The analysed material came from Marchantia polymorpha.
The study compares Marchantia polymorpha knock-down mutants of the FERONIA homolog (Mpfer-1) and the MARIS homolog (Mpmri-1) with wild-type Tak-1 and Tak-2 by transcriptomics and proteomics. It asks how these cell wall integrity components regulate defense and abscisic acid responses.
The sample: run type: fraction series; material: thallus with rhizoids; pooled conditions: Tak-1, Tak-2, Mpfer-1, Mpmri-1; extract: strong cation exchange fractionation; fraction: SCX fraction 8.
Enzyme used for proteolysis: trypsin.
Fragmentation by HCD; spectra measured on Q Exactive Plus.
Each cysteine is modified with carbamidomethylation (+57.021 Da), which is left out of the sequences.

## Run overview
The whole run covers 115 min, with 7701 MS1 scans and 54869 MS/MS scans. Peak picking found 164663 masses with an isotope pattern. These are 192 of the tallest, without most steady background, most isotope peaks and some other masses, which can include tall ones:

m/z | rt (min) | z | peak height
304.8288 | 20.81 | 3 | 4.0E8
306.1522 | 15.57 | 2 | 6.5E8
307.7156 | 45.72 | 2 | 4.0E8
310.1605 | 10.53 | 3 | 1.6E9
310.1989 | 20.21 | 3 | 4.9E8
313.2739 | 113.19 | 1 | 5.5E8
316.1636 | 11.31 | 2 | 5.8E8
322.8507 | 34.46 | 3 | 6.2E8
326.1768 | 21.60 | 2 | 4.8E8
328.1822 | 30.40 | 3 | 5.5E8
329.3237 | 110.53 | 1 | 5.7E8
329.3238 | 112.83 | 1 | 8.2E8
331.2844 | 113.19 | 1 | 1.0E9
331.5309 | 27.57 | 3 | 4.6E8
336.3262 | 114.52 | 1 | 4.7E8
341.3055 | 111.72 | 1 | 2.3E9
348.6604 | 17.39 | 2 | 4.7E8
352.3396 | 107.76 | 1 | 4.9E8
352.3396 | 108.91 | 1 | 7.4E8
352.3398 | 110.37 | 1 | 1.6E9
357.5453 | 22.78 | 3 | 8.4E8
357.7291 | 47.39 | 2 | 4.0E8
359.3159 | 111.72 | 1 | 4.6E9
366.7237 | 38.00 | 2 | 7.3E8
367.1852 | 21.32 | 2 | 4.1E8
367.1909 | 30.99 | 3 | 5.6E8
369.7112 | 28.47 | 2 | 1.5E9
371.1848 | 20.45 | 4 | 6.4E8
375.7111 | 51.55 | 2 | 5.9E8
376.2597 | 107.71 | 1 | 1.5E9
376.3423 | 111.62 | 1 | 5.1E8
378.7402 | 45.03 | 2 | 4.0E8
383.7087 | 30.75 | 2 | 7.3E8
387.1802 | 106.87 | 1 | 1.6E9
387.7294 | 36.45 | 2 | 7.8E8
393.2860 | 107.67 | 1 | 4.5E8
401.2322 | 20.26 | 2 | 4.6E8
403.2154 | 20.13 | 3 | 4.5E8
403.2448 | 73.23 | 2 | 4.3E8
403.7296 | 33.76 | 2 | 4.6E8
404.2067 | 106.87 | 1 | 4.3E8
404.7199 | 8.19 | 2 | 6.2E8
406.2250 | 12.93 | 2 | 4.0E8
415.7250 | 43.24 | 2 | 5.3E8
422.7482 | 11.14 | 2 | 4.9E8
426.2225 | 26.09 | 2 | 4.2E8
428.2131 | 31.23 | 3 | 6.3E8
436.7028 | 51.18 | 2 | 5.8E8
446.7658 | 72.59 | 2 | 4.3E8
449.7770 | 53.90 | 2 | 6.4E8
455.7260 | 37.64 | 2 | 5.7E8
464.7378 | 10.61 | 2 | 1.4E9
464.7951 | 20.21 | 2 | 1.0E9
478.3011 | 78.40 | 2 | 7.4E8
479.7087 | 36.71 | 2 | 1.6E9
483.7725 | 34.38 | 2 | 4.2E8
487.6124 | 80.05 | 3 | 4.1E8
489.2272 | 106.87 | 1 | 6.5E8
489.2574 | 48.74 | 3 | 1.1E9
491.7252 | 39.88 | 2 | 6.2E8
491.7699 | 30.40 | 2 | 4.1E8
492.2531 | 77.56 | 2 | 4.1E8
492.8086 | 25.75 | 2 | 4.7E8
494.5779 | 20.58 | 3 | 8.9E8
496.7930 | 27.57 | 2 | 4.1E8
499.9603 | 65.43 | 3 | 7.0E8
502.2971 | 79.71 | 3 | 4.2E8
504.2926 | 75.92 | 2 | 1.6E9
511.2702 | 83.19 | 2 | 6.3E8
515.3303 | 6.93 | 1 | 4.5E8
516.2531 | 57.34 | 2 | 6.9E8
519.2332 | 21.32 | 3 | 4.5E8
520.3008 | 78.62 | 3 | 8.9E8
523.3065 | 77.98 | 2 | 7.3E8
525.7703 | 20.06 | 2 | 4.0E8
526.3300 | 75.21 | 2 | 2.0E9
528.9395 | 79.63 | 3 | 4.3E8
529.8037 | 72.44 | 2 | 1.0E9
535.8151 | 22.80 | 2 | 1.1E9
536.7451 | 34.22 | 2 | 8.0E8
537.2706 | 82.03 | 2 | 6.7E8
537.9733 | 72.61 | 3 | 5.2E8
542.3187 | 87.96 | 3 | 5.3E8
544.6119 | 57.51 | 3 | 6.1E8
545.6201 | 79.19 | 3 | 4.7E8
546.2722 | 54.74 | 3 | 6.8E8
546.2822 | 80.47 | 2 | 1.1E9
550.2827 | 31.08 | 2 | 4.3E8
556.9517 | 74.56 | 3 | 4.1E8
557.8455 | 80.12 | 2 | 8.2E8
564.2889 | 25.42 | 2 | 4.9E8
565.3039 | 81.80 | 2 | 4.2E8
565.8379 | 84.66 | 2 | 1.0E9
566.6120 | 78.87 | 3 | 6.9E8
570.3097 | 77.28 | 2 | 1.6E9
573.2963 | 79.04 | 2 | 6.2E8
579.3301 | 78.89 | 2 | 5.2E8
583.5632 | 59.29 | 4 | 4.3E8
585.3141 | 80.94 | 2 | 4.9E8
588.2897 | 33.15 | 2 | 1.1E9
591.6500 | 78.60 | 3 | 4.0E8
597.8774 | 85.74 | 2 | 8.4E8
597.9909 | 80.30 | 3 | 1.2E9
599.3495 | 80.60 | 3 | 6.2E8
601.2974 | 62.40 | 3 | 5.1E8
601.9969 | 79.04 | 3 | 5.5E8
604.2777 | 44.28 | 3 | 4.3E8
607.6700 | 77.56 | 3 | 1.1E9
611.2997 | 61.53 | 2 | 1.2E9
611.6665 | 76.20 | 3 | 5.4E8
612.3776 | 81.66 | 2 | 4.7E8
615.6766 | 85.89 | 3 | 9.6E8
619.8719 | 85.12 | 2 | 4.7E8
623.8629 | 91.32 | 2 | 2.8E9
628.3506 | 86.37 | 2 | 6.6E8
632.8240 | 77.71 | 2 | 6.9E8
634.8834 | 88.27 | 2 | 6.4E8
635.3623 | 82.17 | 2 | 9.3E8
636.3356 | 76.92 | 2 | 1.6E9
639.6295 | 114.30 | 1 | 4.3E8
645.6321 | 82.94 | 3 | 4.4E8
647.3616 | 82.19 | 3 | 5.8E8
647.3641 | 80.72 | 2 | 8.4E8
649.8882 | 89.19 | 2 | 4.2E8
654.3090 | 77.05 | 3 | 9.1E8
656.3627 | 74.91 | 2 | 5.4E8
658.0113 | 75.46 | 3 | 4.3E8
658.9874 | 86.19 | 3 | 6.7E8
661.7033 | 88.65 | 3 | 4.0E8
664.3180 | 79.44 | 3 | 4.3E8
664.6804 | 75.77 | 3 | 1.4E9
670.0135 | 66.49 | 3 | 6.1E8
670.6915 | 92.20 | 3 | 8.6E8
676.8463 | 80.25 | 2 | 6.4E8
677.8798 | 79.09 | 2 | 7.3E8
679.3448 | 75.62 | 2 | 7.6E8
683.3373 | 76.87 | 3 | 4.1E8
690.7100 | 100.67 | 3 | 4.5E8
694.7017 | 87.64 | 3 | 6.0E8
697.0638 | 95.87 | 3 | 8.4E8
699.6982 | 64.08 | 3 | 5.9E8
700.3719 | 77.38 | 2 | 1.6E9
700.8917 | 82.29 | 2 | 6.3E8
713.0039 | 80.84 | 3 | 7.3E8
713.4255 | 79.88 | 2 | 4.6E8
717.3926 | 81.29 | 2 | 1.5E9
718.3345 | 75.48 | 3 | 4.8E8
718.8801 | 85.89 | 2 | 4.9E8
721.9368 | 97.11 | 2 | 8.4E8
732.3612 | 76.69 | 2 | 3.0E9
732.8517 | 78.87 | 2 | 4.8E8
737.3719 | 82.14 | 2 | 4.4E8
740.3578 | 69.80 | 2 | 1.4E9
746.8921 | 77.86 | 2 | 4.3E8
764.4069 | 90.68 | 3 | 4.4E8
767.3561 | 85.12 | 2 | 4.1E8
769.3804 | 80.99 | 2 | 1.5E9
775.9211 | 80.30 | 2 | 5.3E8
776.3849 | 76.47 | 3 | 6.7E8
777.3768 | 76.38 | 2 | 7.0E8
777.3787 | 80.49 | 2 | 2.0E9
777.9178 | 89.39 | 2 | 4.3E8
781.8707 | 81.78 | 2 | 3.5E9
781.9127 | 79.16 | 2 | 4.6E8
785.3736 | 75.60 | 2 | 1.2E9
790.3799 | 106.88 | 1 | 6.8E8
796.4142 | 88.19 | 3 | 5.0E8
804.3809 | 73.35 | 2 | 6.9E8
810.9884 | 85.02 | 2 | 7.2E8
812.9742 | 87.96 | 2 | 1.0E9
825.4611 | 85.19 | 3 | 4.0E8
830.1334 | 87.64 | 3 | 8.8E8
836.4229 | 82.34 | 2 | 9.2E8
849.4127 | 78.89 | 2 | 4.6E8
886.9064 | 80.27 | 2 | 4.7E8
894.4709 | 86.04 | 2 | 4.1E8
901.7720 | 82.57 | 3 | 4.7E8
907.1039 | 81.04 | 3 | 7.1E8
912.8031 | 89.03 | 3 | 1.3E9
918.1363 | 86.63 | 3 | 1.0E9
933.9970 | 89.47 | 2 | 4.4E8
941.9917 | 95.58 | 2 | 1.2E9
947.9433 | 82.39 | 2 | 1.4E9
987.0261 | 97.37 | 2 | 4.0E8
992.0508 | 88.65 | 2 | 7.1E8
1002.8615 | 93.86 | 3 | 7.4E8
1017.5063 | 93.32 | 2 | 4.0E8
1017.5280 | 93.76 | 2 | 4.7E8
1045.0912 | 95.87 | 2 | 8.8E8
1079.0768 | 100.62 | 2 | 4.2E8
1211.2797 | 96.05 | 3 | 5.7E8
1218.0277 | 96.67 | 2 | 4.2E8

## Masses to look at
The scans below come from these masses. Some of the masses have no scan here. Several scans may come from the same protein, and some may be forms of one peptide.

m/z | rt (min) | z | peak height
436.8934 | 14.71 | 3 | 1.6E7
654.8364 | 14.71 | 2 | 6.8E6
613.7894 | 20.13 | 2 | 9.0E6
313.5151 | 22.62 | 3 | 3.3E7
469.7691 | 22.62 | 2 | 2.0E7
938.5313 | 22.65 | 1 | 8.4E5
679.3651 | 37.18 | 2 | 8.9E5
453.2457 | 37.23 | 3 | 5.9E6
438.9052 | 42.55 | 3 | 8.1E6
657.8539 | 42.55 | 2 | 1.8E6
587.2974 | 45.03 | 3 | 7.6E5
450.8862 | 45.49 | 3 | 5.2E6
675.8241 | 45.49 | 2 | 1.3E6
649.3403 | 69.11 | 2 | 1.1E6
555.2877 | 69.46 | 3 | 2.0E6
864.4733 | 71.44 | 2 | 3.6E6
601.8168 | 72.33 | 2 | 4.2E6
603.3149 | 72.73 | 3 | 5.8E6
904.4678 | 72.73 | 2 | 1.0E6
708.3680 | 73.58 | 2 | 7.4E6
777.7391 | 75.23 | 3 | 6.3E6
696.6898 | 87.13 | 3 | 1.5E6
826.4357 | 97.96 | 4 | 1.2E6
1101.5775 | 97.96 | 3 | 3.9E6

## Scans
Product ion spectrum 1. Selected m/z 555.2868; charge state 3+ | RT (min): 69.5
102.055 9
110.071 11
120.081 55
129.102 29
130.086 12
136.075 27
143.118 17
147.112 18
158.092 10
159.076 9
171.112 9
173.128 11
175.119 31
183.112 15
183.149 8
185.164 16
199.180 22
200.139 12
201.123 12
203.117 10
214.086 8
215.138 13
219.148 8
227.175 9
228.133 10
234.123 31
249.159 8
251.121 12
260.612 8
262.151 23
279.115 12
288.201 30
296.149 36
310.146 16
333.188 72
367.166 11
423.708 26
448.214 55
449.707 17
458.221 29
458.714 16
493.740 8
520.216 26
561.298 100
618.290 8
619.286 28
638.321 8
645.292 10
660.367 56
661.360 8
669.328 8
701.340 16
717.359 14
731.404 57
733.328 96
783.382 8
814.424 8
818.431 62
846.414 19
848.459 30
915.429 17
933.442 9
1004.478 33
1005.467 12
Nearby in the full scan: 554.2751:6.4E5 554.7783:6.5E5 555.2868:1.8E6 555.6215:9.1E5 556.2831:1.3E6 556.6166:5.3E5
Fragment ions: 175.12 y1 +R | 333.19 y3 +GT | 448.21 y4 +D | 561.30 y5 +I | 660.37 y6 +V | 731.40 y7 +A | 818.43 y8 +S | 520.22 b4 | 260.61 b4++ | 619.29 b5 +V | 310.15 b5++ | 733.33 b6 +N | 367.17 b6++ | 846.41 b7 +L | 423.71 b7++ | 933.44 b8 +S | 1004.48 b9 +A | 158.09 y1-NH3 | 669.33 b6-CH4SO | 915.43 b8-H2O | 458.22 b8-H2O++ | 458.71 b8-NH3++ | 493.74 b9-H2O++ | 143.12 AV-CO internal | 159.08 SA internal | 171.11 AV internal | 173.13 LS-CO internal | 183.11 LS-H2O internal | 200.14 NL-CO internal | 201.12 LS internal | 228.13 NL internal
ID: RTM(ox)DVNLSAVIDGTR
ID confidence: secure
Not ruled out: nothing close

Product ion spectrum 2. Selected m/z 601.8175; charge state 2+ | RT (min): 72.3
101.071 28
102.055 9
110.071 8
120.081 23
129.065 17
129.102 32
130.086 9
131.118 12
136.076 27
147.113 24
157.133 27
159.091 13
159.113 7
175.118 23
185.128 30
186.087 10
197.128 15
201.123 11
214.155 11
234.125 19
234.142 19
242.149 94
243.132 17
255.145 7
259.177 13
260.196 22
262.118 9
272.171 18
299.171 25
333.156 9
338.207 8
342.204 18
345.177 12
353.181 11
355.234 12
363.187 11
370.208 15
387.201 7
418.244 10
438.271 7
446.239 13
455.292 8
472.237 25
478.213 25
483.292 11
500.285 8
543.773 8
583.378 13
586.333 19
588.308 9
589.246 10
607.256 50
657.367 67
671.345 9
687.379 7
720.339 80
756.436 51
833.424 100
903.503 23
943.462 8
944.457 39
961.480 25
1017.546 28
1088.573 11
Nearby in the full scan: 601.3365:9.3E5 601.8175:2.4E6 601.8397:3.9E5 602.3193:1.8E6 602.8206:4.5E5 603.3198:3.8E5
Fragment ions: 147.11 y1 +K | 234.14 y2 +S | 363.19 y3 +E | 478.21 y4 +D | 607.26 y5 +E | 720.34 y6 +I | 833.42 y7 +L | 961.48 y8 +Q | 129.07 b2 +GA | 242.15 b3 +L | 370.21 b4 +Q | 483.29 b5 +L | 129.10 y1-H2O | 130.09 y1-NH3 | 345.18 y3-H2O | 589.25 y5-H2O | 943.46 y8-H2O | 944.46 y8-NH3 | 472.24 y8-H2O++ | 353.18 b4-NH3 | 101.07 a2 | 214.16 a3 | 157.13 AL-CO internal | 185.13 AL internal | 243.13 IE internal | 355.23 LQL internal | 102.06 E immonium
ID: GALQLIEDESK
ID confidence: secure
Not ruled out: nothing close

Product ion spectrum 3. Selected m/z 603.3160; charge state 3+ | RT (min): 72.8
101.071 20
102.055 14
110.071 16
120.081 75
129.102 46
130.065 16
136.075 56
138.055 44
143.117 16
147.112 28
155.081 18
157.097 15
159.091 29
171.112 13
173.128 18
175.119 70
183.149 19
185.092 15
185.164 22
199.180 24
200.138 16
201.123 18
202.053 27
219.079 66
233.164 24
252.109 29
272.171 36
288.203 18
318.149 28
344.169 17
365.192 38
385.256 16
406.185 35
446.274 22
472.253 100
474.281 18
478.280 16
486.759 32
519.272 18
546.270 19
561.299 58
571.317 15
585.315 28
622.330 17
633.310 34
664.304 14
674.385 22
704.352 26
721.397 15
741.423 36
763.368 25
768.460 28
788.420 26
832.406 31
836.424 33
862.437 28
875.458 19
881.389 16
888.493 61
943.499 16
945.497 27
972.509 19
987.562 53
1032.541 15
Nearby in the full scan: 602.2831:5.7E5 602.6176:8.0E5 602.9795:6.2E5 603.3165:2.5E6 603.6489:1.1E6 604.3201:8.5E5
Fragment ions: 175.12 y1 +R | 446.27 y4 +AVT | 561.30 y5 +D | 674.39 y6 +I | 788.42 y7 +N | 875.46 y8 +S | 972.51 y9 +P | 486.76 y9++ | 252.11 b2 +NH | 365.19 b3 +L | 478.28 b4 +L | 622.33 b6 +SG | 721.40 b7 +V | 836.42 b8 +D | 110.07 H immonium
ID: NHLLSGVDPSNIDAVTR
ID confidence: secure
Not ruled out: nothing close

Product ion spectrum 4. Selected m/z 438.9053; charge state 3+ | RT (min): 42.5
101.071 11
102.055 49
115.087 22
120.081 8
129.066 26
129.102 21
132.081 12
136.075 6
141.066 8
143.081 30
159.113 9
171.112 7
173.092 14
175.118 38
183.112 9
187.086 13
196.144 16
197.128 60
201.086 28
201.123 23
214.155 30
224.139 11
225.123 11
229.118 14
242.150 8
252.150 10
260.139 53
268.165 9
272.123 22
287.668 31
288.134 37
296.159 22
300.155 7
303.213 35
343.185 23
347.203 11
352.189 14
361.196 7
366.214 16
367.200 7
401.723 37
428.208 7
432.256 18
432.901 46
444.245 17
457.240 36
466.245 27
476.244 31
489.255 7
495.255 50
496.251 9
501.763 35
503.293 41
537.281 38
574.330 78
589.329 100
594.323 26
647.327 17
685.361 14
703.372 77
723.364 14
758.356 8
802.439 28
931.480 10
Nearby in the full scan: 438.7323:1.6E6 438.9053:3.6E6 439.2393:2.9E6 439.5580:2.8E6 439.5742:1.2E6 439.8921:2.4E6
Fragment ions: 175.12 y1 +R | 303.21 y2 +K | 432.26 y3 +E | 503.29 y4 +A | 252.15 y4++ | 574.33 y5 +A | 287.67 y5++ | 703.37 y6 +E | 352.19 y6++ | 802.44 y7 +V | 401.72 y7++ | 931.48 y8 +E | 466.25 y8++ | 501.76 y9++ +A | 537.28 y10++ +A | 242.15 b2 +QL | 685.36 y6-H2O | 343.19 y6-H2O++ | 457.24 y8-H2O++ | 224.14 b2-H2O | 225.12 b2-NH3 | 296.16 b3-NH3 | 366.21 b4-H2O | 367.20 b4-NH3 | 495.26 b5-H2O | 594.32 b6-H2O | 723.36 b7-H2O | 101.07 a1 | 214.16 a2 | 432.90 precursor-H2O+++ | 115.09 AA-CO internal | 143.08 AA internal | 173.09 AE-CO internal | 201.09 AE internal | 201.12 EV-CO internal | 229.12 EV internal | 272.12 AAE internal | 300.16 AEV internal | 102.06 E immonium
ID: QLAAEVEAAEKR
ID confidence: secure
Not ruled out: nothing close

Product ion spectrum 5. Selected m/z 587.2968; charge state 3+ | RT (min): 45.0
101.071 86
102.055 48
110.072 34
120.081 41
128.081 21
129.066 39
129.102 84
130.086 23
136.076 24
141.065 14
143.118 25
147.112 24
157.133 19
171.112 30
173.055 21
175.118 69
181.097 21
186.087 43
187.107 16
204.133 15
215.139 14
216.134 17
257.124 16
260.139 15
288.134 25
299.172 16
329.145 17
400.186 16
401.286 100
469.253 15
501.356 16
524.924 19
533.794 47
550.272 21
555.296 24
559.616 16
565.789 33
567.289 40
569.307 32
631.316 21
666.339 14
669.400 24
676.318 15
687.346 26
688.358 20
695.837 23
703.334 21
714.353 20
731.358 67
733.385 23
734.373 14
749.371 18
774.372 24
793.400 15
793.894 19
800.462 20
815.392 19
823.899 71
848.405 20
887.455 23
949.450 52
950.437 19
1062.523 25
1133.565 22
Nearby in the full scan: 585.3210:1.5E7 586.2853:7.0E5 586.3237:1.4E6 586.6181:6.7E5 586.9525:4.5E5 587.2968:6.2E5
Fragment ions: 147.11 y1 +K | 733.39 y6 | 848.41 y7 +D | 949.45 y8 +T | 1062.52 y9 +L | 1133.57 y10 +A | 567.29 y10++ | 631.32 y11++ +Q | 695.84 y12++ +E | 731.36 y13++ +A | 823.90 y15++ +GQ | 171.11 b2 +IG | 299.17 b3 +Q | 129.10 y1-H2O | 130.09 y1-NH3 | 815.39 y15-NH3++ | 143.12 a2 | 257.12 GQA internal | 329.15 QAE internal | 101.07 Q immonium | 102.06 E immonium
ID: IGQAEQALTDAQACRK
ID confidence: secure
Not ruled out: nothing close

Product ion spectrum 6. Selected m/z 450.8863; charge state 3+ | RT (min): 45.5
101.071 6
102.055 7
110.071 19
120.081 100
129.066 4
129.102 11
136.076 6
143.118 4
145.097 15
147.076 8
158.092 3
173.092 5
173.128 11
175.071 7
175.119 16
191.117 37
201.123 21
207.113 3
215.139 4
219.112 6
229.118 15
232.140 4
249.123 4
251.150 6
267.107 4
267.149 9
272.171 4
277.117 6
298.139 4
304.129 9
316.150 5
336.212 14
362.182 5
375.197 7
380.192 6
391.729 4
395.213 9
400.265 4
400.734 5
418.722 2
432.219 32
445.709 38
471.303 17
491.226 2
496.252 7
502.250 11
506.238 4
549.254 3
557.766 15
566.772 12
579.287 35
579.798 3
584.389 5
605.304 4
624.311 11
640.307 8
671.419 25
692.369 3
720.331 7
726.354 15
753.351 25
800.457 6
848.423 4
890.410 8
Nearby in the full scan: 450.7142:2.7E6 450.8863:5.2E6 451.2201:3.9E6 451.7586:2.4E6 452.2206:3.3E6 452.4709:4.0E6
Fragment ions: 175.12 y1 +R | 232.14 y2 +G | 496.25 y4 +TY | 624.31 y5 +Q | 753.35 y6 +E | 890.41 y7 +H | 445.71 y7++ | 502.25 y8++ +L | 566.77 y9++ +E | 640.31 y10++ +F | 219.11 b2 +AF | 158.09 y1-NH3 | 557.77 y9-H2O++ | 191.12 a2 | 249.12 FE-CO internal | 251.15 LH internal | 267.11 HE internal | 277.12 FE internal | 362.18 ELH-H2O internal | 380.19 ELH internal | 101.07 Q immonium | 102.06 E immonium | 110.07 H immonium | 120.08 F immonium | 136.08 Y immonium
ID: AFELHEQTYGR
ID confidence: secure
Not ruled out: nothing close
Probable second peptide in the scan: TAQSIKDVMAER (3+), giving 173.09 b2 | 375.20 y3 | 506.24 y4 | 605.30 y5 | 720.33 y6 | 848.42 y7

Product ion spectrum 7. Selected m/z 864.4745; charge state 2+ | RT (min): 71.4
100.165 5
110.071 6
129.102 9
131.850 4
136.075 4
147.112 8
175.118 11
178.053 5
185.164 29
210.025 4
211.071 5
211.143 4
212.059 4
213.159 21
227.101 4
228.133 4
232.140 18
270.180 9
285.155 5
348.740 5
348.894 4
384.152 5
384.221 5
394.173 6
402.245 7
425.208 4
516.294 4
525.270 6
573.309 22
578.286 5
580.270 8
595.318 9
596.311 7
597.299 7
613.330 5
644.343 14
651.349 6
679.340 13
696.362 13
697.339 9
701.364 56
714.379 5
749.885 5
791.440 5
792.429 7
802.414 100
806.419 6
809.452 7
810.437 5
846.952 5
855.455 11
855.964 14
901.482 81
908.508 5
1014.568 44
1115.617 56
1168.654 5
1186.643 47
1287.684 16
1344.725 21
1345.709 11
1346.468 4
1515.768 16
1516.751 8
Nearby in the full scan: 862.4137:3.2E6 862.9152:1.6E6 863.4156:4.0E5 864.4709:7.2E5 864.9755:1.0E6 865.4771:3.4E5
Fragment ions: 175.12 y1 +R | 232.14 y2 +G | 402.25 y4 +GI | 516.29 y5 +N | 573.31 y6 +G | 644.34 y7 +A | 701.36 y8 +G | 802.41 y9 +T | 901.48 y10 +V | 1014.57 y11 +L | 1115.62 y12 +T | 1186.64 y13 +A | 1287.68 y14 +T | 1344.73 y15 +G | 1515.77 y17 +GN | 213.16 b2 +VL | 270.18 b3 +G | 384.22 b4 +N | 613.33 b7 +GTA | 714.38 b8 +T | 1168.65 y13-H2O | 749.89 y17-NH3++ | 806.42 y18-NH3++ | 525.27 b6-NH3 | 595.32 b7-H2O | 596.31 b7-NH3 | 696.36 b8-H2O | 697.34 b8-NH3 | 809.45 b9-H2O | 810.44 b9-NH3 | 908.51 b10-H2O | 185.16 a2 | 855.46 precursor-H2O++ | 855.96 precursor-NH3++ | 228.13 GIG internal | 285.16 LGN internal
ID: VLGNGTATLVTGAGNGIGR
ID confidence: secure
Not ruled out: nothing close

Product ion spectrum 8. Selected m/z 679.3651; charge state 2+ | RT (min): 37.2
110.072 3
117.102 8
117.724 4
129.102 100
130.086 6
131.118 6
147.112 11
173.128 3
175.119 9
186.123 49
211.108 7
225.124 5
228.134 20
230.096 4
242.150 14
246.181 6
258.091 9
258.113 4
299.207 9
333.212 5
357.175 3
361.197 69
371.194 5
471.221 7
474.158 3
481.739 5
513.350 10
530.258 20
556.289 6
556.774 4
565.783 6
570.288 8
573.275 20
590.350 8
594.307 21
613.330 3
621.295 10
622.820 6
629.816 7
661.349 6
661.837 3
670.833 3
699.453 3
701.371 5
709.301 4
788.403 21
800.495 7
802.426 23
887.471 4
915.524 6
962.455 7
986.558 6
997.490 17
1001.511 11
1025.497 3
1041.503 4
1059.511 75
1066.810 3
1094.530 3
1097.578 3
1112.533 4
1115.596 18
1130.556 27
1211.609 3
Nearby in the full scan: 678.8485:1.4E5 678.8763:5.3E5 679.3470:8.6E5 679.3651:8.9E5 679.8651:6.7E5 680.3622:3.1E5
Fragment ions: 147.11 y1 +K | 246.18 y2 +V | 333.21 y3 +S | 590.35 y6 +GSI | 802.43 y8 +PD | 962.46 y9 +C | 481.74 y9++ | 1059.51 y10 +P | 530.26 y10++ | 594.31 y11++ +K | 622.82 y12++ +G | 299.21 b3 +LGK | 556.29 b5 +PC | 1025.50 b10 | 1112.53 b11 +S | 556.77 b11++ | 1211.61 b12 +V | 129.10 y1-H2O | 130.09 y1-NH3 | 1041.50 y10-H2O | 1094.53 b11-H2O
ID: LGKPCPDGSISVK
ID confidence: probable
Not ruled out: nothing close
Probable second peptide in the scan: IQEADTSVPLRK (2+), giving 242.15 b2 | 371.19 b3 | 513.35 y4 | 699.45 y6 | 800.50 y7 | 915.52 y8 | 986.56 y9 | 1115.60 y10

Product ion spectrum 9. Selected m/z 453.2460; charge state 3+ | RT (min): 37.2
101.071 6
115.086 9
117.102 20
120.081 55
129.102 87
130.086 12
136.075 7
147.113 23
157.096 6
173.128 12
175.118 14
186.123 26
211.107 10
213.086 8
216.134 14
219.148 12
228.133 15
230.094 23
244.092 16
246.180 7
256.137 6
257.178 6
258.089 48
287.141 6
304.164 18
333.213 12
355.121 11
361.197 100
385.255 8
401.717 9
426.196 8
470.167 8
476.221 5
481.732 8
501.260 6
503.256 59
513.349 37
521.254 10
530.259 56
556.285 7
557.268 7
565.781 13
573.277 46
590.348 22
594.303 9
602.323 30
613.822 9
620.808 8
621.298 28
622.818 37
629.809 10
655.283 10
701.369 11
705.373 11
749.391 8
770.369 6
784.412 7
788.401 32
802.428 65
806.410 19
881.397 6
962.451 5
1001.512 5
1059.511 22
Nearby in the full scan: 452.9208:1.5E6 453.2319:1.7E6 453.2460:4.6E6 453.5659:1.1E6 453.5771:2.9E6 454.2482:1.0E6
The same neutral mass as scan 8, in a different charge state and at about the same time. Shared peaks include that scan's y6, y8, y9, y9++, y10, y10++, y11++ and y12++.
Fragment ions: 147.11 y1 +K | 246.18 y2 +V | 333.21 y3 +S | 590.35 y6 +GSI | 705.37 y7 +D | 802.43 y8 +P | 401.72 y8++ | 962.45 y9 +C | 481.73 y9++ | 1059.51 y10 +P | 530.26 y10++ | 594.30 y11++ +K | 622.82 y12++ +G | 556.29 b5 | 129.10 y1-H2O | 130.09 y1-NH3 | 784.41 y8-H2O | 521.25 y10-H2O++ | 470.17 PCPD internal
ID: LGKPCPDGSISVK
ID confidence: probable
Not ruled out: nothing close

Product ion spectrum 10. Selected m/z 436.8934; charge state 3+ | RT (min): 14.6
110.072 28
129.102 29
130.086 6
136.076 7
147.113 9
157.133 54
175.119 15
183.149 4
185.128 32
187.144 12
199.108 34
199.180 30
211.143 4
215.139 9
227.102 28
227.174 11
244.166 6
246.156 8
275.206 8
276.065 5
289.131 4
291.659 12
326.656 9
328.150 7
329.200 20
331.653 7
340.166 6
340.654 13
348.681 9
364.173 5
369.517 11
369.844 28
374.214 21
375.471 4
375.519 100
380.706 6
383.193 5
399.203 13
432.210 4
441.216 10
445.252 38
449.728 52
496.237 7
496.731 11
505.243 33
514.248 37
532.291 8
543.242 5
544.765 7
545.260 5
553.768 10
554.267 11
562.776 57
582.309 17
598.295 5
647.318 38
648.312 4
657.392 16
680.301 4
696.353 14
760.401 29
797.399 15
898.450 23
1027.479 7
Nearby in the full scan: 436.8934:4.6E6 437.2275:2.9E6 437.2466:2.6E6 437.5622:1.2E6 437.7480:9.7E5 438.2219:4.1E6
Fragment ions: 175.12 y1 +R | 246.16 y2 +A | 374.21 y3 +Q | 445.25 y4 +A | 582.31 y5 +H | 291.66 y5++ | 696.35 y6 +N | 348.68 y6++ | 797.40 y7 +T | 399.20 y7++ | 898.45 y8 +T | 449.73 y8++ | 514.25 y9++ +E | 562.78 y10++ +P | 375.52 y10+++ | 598.30 y11++ +A | 185.13 b2 +LA | 340.17 y6-NH3++ | 441.22 y8-NH3++ | 505.24 y9-H2O++ | 553.77 y10-H2O++ | 554.27 y10-NH3++ | 157.13 a2 | 199.11 PE-CO internal | 227.10 PE internal | 328.15 PET internal | 543.24 PETTN internal | 680.30 PETTNH internal | 110.07 H immonium
ID: LAPETTNHAQAR
ID confidence: secure
Not ruled out: nothing close

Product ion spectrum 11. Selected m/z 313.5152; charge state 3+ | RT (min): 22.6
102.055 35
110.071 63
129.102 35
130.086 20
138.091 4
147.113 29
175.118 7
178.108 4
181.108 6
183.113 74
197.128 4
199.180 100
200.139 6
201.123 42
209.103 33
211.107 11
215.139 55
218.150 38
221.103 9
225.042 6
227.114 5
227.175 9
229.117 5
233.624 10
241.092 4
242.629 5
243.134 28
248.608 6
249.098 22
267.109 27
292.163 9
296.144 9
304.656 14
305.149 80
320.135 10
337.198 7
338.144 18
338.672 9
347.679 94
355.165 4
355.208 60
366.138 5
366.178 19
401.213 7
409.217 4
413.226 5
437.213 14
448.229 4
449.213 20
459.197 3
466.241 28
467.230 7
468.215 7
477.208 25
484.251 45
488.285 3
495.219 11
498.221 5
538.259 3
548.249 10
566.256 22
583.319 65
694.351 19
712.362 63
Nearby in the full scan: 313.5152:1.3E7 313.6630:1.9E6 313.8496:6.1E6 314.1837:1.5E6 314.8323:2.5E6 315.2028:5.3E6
Fragment ions: 147.11 y1 +K | 218.15 y2 +A | 355.21 y3 +H | 178.11 y3++ | 484.25 y4 +E | 242.63 y4++ | 583.32 y5 +V | 292.16 y5++ | 712.36 y6 +E | 413.23 y7++ +I | 227.18 b2 +LI | 129.10 y1-H2O | 130.09 y1-NH3 | 200.14 y2-H2O | 201.12 y2-NH3 | 337.20 y3-H2O | 466.24 y4-H2O | 233.62 y4-H2O++ | 694.35 y6-H2O | 347.68 y6-H2O++ | 199.18 a2 | 181.11 HA-CO internal | 209.10 HA internal | 211.11 EV-H2O internal | 215.14 IE-CO internal | 229.12 EV internal | 243.13 IE internal | 249.10 EH-H2O internal | 267.11 EH internal | 320.14 EHA-H2O internal | 338.14 EHA internal | 366.18 VEH internal | 437.21 VEHA internal | 495.22 EVEH internal | 102.06 E immonium | 110.07 H immonium
ID: LIEVEHAK
ID confidence: secure
Not ruled out: nothing close

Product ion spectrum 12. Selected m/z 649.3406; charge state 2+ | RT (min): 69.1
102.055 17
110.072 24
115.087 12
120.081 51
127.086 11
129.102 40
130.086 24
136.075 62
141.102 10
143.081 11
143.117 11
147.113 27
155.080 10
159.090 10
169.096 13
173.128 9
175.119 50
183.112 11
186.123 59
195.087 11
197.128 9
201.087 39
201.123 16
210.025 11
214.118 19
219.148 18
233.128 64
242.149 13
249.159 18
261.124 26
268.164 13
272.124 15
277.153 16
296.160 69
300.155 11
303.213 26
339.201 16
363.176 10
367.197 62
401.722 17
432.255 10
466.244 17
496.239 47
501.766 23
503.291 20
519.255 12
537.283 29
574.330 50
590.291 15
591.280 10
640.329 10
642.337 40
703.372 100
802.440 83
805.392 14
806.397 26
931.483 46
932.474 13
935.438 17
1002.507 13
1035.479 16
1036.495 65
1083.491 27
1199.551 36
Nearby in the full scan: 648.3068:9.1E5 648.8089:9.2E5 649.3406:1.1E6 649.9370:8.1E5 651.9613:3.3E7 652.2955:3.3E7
Relative to scan 4, this peptide measures about 17.03 Da lighter. The peaks in common include that scan's y5, y6, y7, y7++, y8, y8++, y9++ and y10++.
Fragment ions: 175.12 y1 +R | 303.21 y2 +K | 432.26 y3 +E | 503.29 y4 +A | 574.33 y5 +A | 703.37 y6 +E | 802.44 y7 +V | 401.72 y7++ | 931.48 y8 +E | 466.24 y8++ | 501.77 y9++ +A | 537.28 y10++ +A | 296.16 b3 +(pyro)-QLA | 367.20 b4 +A | 496.24 b5 +E | 197.13 a2 | 268.16 a3 | 339.20 a4 | 640.33 precursor-H2O++ | 115.09 AA-CO internal | 143.08 AA internal | 201.09 AE internal | 272.12 AAE internal | 300.16 AEV internal | 102.06 E immonium
ID: (pyro)-QLAAEVEAAEKR
ID confidence: secure
Not ruled out: nothing close

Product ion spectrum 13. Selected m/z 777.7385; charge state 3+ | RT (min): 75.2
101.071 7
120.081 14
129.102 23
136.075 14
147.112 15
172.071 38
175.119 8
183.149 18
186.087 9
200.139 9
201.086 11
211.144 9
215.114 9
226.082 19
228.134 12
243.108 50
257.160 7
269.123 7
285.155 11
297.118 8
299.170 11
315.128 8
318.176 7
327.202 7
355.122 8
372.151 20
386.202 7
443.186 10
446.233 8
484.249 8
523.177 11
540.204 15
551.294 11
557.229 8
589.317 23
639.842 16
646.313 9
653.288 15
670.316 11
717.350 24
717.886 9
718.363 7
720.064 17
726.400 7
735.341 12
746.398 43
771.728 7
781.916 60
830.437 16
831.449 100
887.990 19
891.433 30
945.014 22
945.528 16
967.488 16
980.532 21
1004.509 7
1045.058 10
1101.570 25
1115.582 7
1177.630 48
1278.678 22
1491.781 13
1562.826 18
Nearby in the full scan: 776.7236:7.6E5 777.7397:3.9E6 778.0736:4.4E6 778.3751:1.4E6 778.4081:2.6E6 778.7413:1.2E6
Fragment ions: 147.11 y1 +K | 318.18 y3 +GN | 446.23 y4 +Q | 646.31 y6 +AE | 717.35 y7 +A | 830.44 y8 +I | 967.49 y9 +H | 484.25 y9++ | 1177.63 y11 +PL | 589.32 y11++ | 1278.68 y12 +T | 639.84 y12++ | 717.89 y14++ +GV | 1491.78 y15 +G | 746.40 y15++ | 1562.83 y16 +A | 781.92 y16++ | 831.45 y17++ +V | 887.99 y18++ +I | 945.01 y19++ +N | 980.53 y20++ +A | 1045.06 y21++ +E | 172.07 b2 +NG | 243.11 b3 +A | 372.15 b4 +E | 443.19 b5 +A | 557.23 b6 +N | 670.32 b7 +I | 129.10 y1-H2O | 226.08 b3-NH3 | 355.12 b4-NH3 | 540.20 b6-NH3 | 653.29 b7-NH3 | 215.11 a3 | 771.73 precursor-H2O+++ | 183.15 PL-CO internal | 186.09 AN internal | 200.14 NI-CO internal | 201.09 AE internal | 211.14 PL internal | 228.13 NI internal | 285.16 VAGG internal | 297.12 EAN-H2O internal | 299.17 ANI internal | 315.13 EAN internal | 327.20 NIV internal | 101.07 Q immonium
ID: NGAEANIVAGGVTPLHIAAEQGNK
ID confidence: secure
Not ruled out: nothing close

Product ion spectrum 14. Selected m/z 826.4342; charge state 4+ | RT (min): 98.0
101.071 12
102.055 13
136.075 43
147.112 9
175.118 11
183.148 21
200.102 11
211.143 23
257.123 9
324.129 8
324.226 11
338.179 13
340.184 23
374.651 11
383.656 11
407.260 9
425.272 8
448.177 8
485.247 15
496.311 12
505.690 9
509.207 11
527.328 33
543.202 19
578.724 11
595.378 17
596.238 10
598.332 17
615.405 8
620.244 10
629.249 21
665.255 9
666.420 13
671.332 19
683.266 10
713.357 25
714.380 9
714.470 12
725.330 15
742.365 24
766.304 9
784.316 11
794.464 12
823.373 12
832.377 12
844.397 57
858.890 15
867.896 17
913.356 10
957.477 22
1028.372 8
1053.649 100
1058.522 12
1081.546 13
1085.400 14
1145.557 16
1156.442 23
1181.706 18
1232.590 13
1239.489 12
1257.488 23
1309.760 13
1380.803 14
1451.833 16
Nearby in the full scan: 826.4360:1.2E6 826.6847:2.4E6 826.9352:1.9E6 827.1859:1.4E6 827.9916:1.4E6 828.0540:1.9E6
Fragment ions: 147.11 y1 +K | 615.41 y5 | 714.47 y6 +V | 1053.65 y9 +PEI | 527.33 y9++ | 1181.71 y10 +Q | 1309.76 y11 +Q | 1380.80 y12 +A | 1451.83 y13 +A | 324.13 b3 +HAD | 509.21 b5 +AN | 596.24 b6 +S | 683.27 b7 +S | 784.32 b8 +T | 913.36 b9 +E | 1085.40 b11 +DG | 543.20 b11++ | 1156.44 b12 +A | 578.72 b12++ | 1257.49 b13 +T | 629.25 b13++ | 665.26 b7-H2O | 766.30 b8-H2O | 383.66 b8-H2O++ | 448.18 b9-H2O++ | 505.69 b10-H2O++ | 1239.49 b13-H2O | 620.24 b13-H2O++ | 832.38 b17-H2O++ | 867.90 b18-H2O++ | 183.15 PL-CO internal | 200.10 AQ internal | 211.14 PL internal | 257.12 QQ internal | 324.23 PLL internal | 340.18 PEI internal | 425.27 TPLL internal | 496.31 PLLTA internal | 595.38 PLLTAV internal | 101.07 Q immonium | 102.06 E immonium
ID: HADANSSTEDGATPLLTAVAAQQPEIVELLIK
ID confidence: secure
Not ruled out: nothing close

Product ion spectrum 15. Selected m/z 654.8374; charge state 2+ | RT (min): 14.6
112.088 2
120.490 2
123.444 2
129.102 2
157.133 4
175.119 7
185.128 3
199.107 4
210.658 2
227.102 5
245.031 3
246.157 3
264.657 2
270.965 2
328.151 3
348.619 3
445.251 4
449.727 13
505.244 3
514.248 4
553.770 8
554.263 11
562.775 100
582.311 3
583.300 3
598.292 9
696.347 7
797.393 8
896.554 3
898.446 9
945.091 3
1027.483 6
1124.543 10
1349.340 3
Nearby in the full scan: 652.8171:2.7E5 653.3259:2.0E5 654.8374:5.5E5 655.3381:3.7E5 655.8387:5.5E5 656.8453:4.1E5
The same neutral mass as scan 10, at another charge and at about the same time. Shared peaks include that scan's y5, y6, y7, y8, y8++, y9++, y10++ and y11++.
Fragment ions: 175.12 y1 +R | 246.16 y2 +A | 445.25 y4 +AQ | 582.31 y5 +H | 696.35 y6 +N | 797.39 y7 +T | 898.45 y8 +T | 449.73 y8++ | 1027.48 y9 +E | 514.25 y9++ | 1124.54 y10 +P | 562.78 y10++ | 598.29 y11++ +A | 185.13 b2 +LA | 505.24 y9-H2O++ | 553.77 y10-H2O++ | 554.26 y10-NH3++ | 157.13 a2 | 199.11 PE-CO internal | 227.10 PE internal | 328.15 PET internal | 112.09 R-NH3 immonium
ID: LAPETTNHAQAR
ID confidence: secure
Not ruled out: nothing close

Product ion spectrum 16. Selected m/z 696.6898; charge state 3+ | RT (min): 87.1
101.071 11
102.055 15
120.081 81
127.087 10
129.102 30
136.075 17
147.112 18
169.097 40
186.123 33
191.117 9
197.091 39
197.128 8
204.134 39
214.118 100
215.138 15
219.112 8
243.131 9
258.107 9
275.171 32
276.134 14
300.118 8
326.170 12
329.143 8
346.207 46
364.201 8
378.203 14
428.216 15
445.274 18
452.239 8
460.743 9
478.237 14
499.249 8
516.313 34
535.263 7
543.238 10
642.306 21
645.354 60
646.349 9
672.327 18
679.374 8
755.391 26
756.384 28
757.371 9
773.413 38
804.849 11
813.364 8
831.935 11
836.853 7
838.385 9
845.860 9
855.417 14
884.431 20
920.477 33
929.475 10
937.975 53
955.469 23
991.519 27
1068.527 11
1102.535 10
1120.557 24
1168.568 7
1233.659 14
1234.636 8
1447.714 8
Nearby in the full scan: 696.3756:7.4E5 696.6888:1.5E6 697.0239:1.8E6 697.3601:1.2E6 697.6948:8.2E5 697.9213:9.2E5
Fragment ions: 147.11 y1 +K | 204.13 y2 +G | 275.17 y3 +A | 346.21 y4 +A | 445.27 y5 +V | 516.31 y6 +A | 645.35 y7 +E | 773.41 y8 +Q | 920.48 y9 +F | 460.74 y9++ | 991.52 y10 +A | 1120.56 y11 +E | 831.94 y16++ | 937.98 y18++ +PD | 214.12 b2 +VN | 855.42 b8 | 428.22 b8++ | 1168.57 b11 +IEA | 129.10 y1-H2O | 756.38 y8-NH3 | 378.20 y8-H2O++ | 197.09 b2-NH3 | 838.39 b8-NH3 | 186.12 a2 | 191.12 AF-CO internal | 215.14 IE-CO internal | 219.11 AF internal | 243.13 IE internal | 258.11 QE internal | 276.13 FQ internal | 300.12 PDS internal | 329.14 QEA internal | 543.24 PDSKD internal | 642.31 PDSKDV internal | 101.07 Q immonium | 102.06 E immonium | 120.08 F immonium
ID: VNPDSKDVIEAFQEAVAAGK
ID confidence: secure
Not ruled out: nothing close

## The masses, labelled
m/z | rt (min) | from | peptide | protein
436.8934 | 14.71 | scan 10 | LAPETTNHAQAR | Enoyl reductase (ER) domain-containing protein (A0AAF6BYZ1)
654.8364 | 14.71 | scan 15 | LAPETTNHAQAR | Enoyl reductase (ER) domain-containing protein (A0AAF6BYZ1)
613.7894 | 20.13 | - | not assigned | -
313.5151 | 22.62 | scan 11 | LIEVEHAK | Enoyl reductase (ER) domain-containing protein (A0AAF6BYZ1)
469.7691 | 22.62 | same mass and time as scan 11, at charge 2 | LIEVEHAK | Enoyl reductase (ER) domain-containing protein (A0AAF6BYZ1)
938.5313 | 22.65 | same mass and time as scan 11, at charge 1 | LIEVEHAK | Enoyl reductase (ER) domain-containing protein (A0AAF6BYZ1)
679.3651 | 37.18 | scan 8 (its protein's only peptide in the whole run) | LGKPCPDGSISVK | Costars domain-containing protein (A0A176VXA0) (rests on one peptide)
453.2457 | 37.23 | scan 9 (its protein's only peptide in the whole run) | LGKPCPDGSISVK | Costars domain-containing protein (A0A176VXA0) (rests on one peptide)
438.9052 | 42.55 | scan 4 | QLAAEVEAAEKR | Serine/threonine-protein kinase BSK1-like TPR repeats domain-containing protein (A0A2R6X9G3)
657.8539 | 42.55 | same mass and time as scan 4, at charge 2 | QLAAEVEAAEKR | Serine/threonine-protein kinase BSK1-like TPR repeats domain-containing protein (A0A2R6X9G3)
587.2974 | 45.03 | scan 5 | IGQAEQALTDAQACRK | Serine/threonine-protein kinase BSK1-like TPR repeats domain-containing protein (A0A2R6X9G3)
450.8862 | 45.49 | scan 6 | AFELHEQTYGR | Enoyl reductase (ER) domain-containing protein (A0AAF6BYZ1)
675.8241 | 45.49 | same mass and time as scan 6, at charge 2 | AFELHEQTYGR | Enoyl reductase (ER) domain-containing protein (A0AAF6BYZ1)
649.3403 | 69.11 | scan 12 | (pyro)-QLAAEVEAAEKR | Serine/threonine-protein kinase BSK1-like TPR repeats domain-containing protein (A0A2R6X9G3)
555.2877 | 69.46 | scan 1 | RTM(ox)DVNLSAVIDGTR | Enoyl reductase (ER) domain-containing protein (A0AAF6BYZ1)
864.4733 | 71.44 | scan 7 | VLGNGTATLVTGAGNGIGR | Enoyl reductase (ER) domain-containing protein (A0AAF6BYZ1)
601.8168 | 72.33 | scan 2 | GALQLIEDESK | Enoyl reductase (ER) domain-containing protein (A0AAF6BYZ1)
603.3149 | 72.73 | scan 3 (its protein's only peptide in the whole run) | NHLLSGVDPSNIDAVTR | RNA-binding S4 domain-containing protein (A0AAF6C0M4) (rests on one peptide)
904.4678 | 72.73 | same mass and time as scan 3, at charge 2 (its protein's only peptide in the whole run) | NHLLSGVDPSNIDAVTR | RNA-binding S4 domain-containing protein (A0AAF6C0M4) (rests on one peptide)
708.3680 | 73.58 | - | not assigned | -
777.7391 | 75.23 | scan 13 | NGAEANIVAGGVTPLHIAAEQGNK | Serine/threonine-protein kinase BSK1-like TPR repeats domain-containing protein (A0A2R6X9G3)
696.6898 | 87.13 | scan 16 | VNPDSKDVIEAFQEAVAAGK | Serine/threonine-protein kinase BSK1-like TPR repeats domain-containing protein (A0A2R6X9G3)
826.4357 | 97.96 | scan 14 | HADANSSTEDGATPLLTAVAAQQPEIVELLIK | Serine/threonine-protein kinase BSK1-like TPR repeats domain-containing protein (A0A2R6X9G3)
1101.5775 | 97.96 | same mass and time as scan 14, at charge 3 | HADANSSTEDGATPLLTAVAAQQPEIVELLIK | Serine/threonine-protein kinase BSK1-like TPR repeats domain-containing protein (A0A2R6X9G3)

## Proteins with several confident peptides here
- Scans 1, 2, 6, 7, 10, 11 and 15: 6 peptides of Enoyl reductase (ER) domain-containing protein (Mp_7g12910, A0AAF6BYZ1). These scans cover residues 2-20, 49-56, 82-92, 122-136, 229-239 and 620-631 of its 632 residues.
- Scans 4, 5, 12, 13, 14 and 16: 5 peptides of Serine/threonine-protein kinase BSK1-like TPR repeats domain-containing protein (MARPO_0028s0042, A0A2R6X9G3). These scans cover residues 182-237, 300-311, 387-402 and 437-456 of its 462 residues.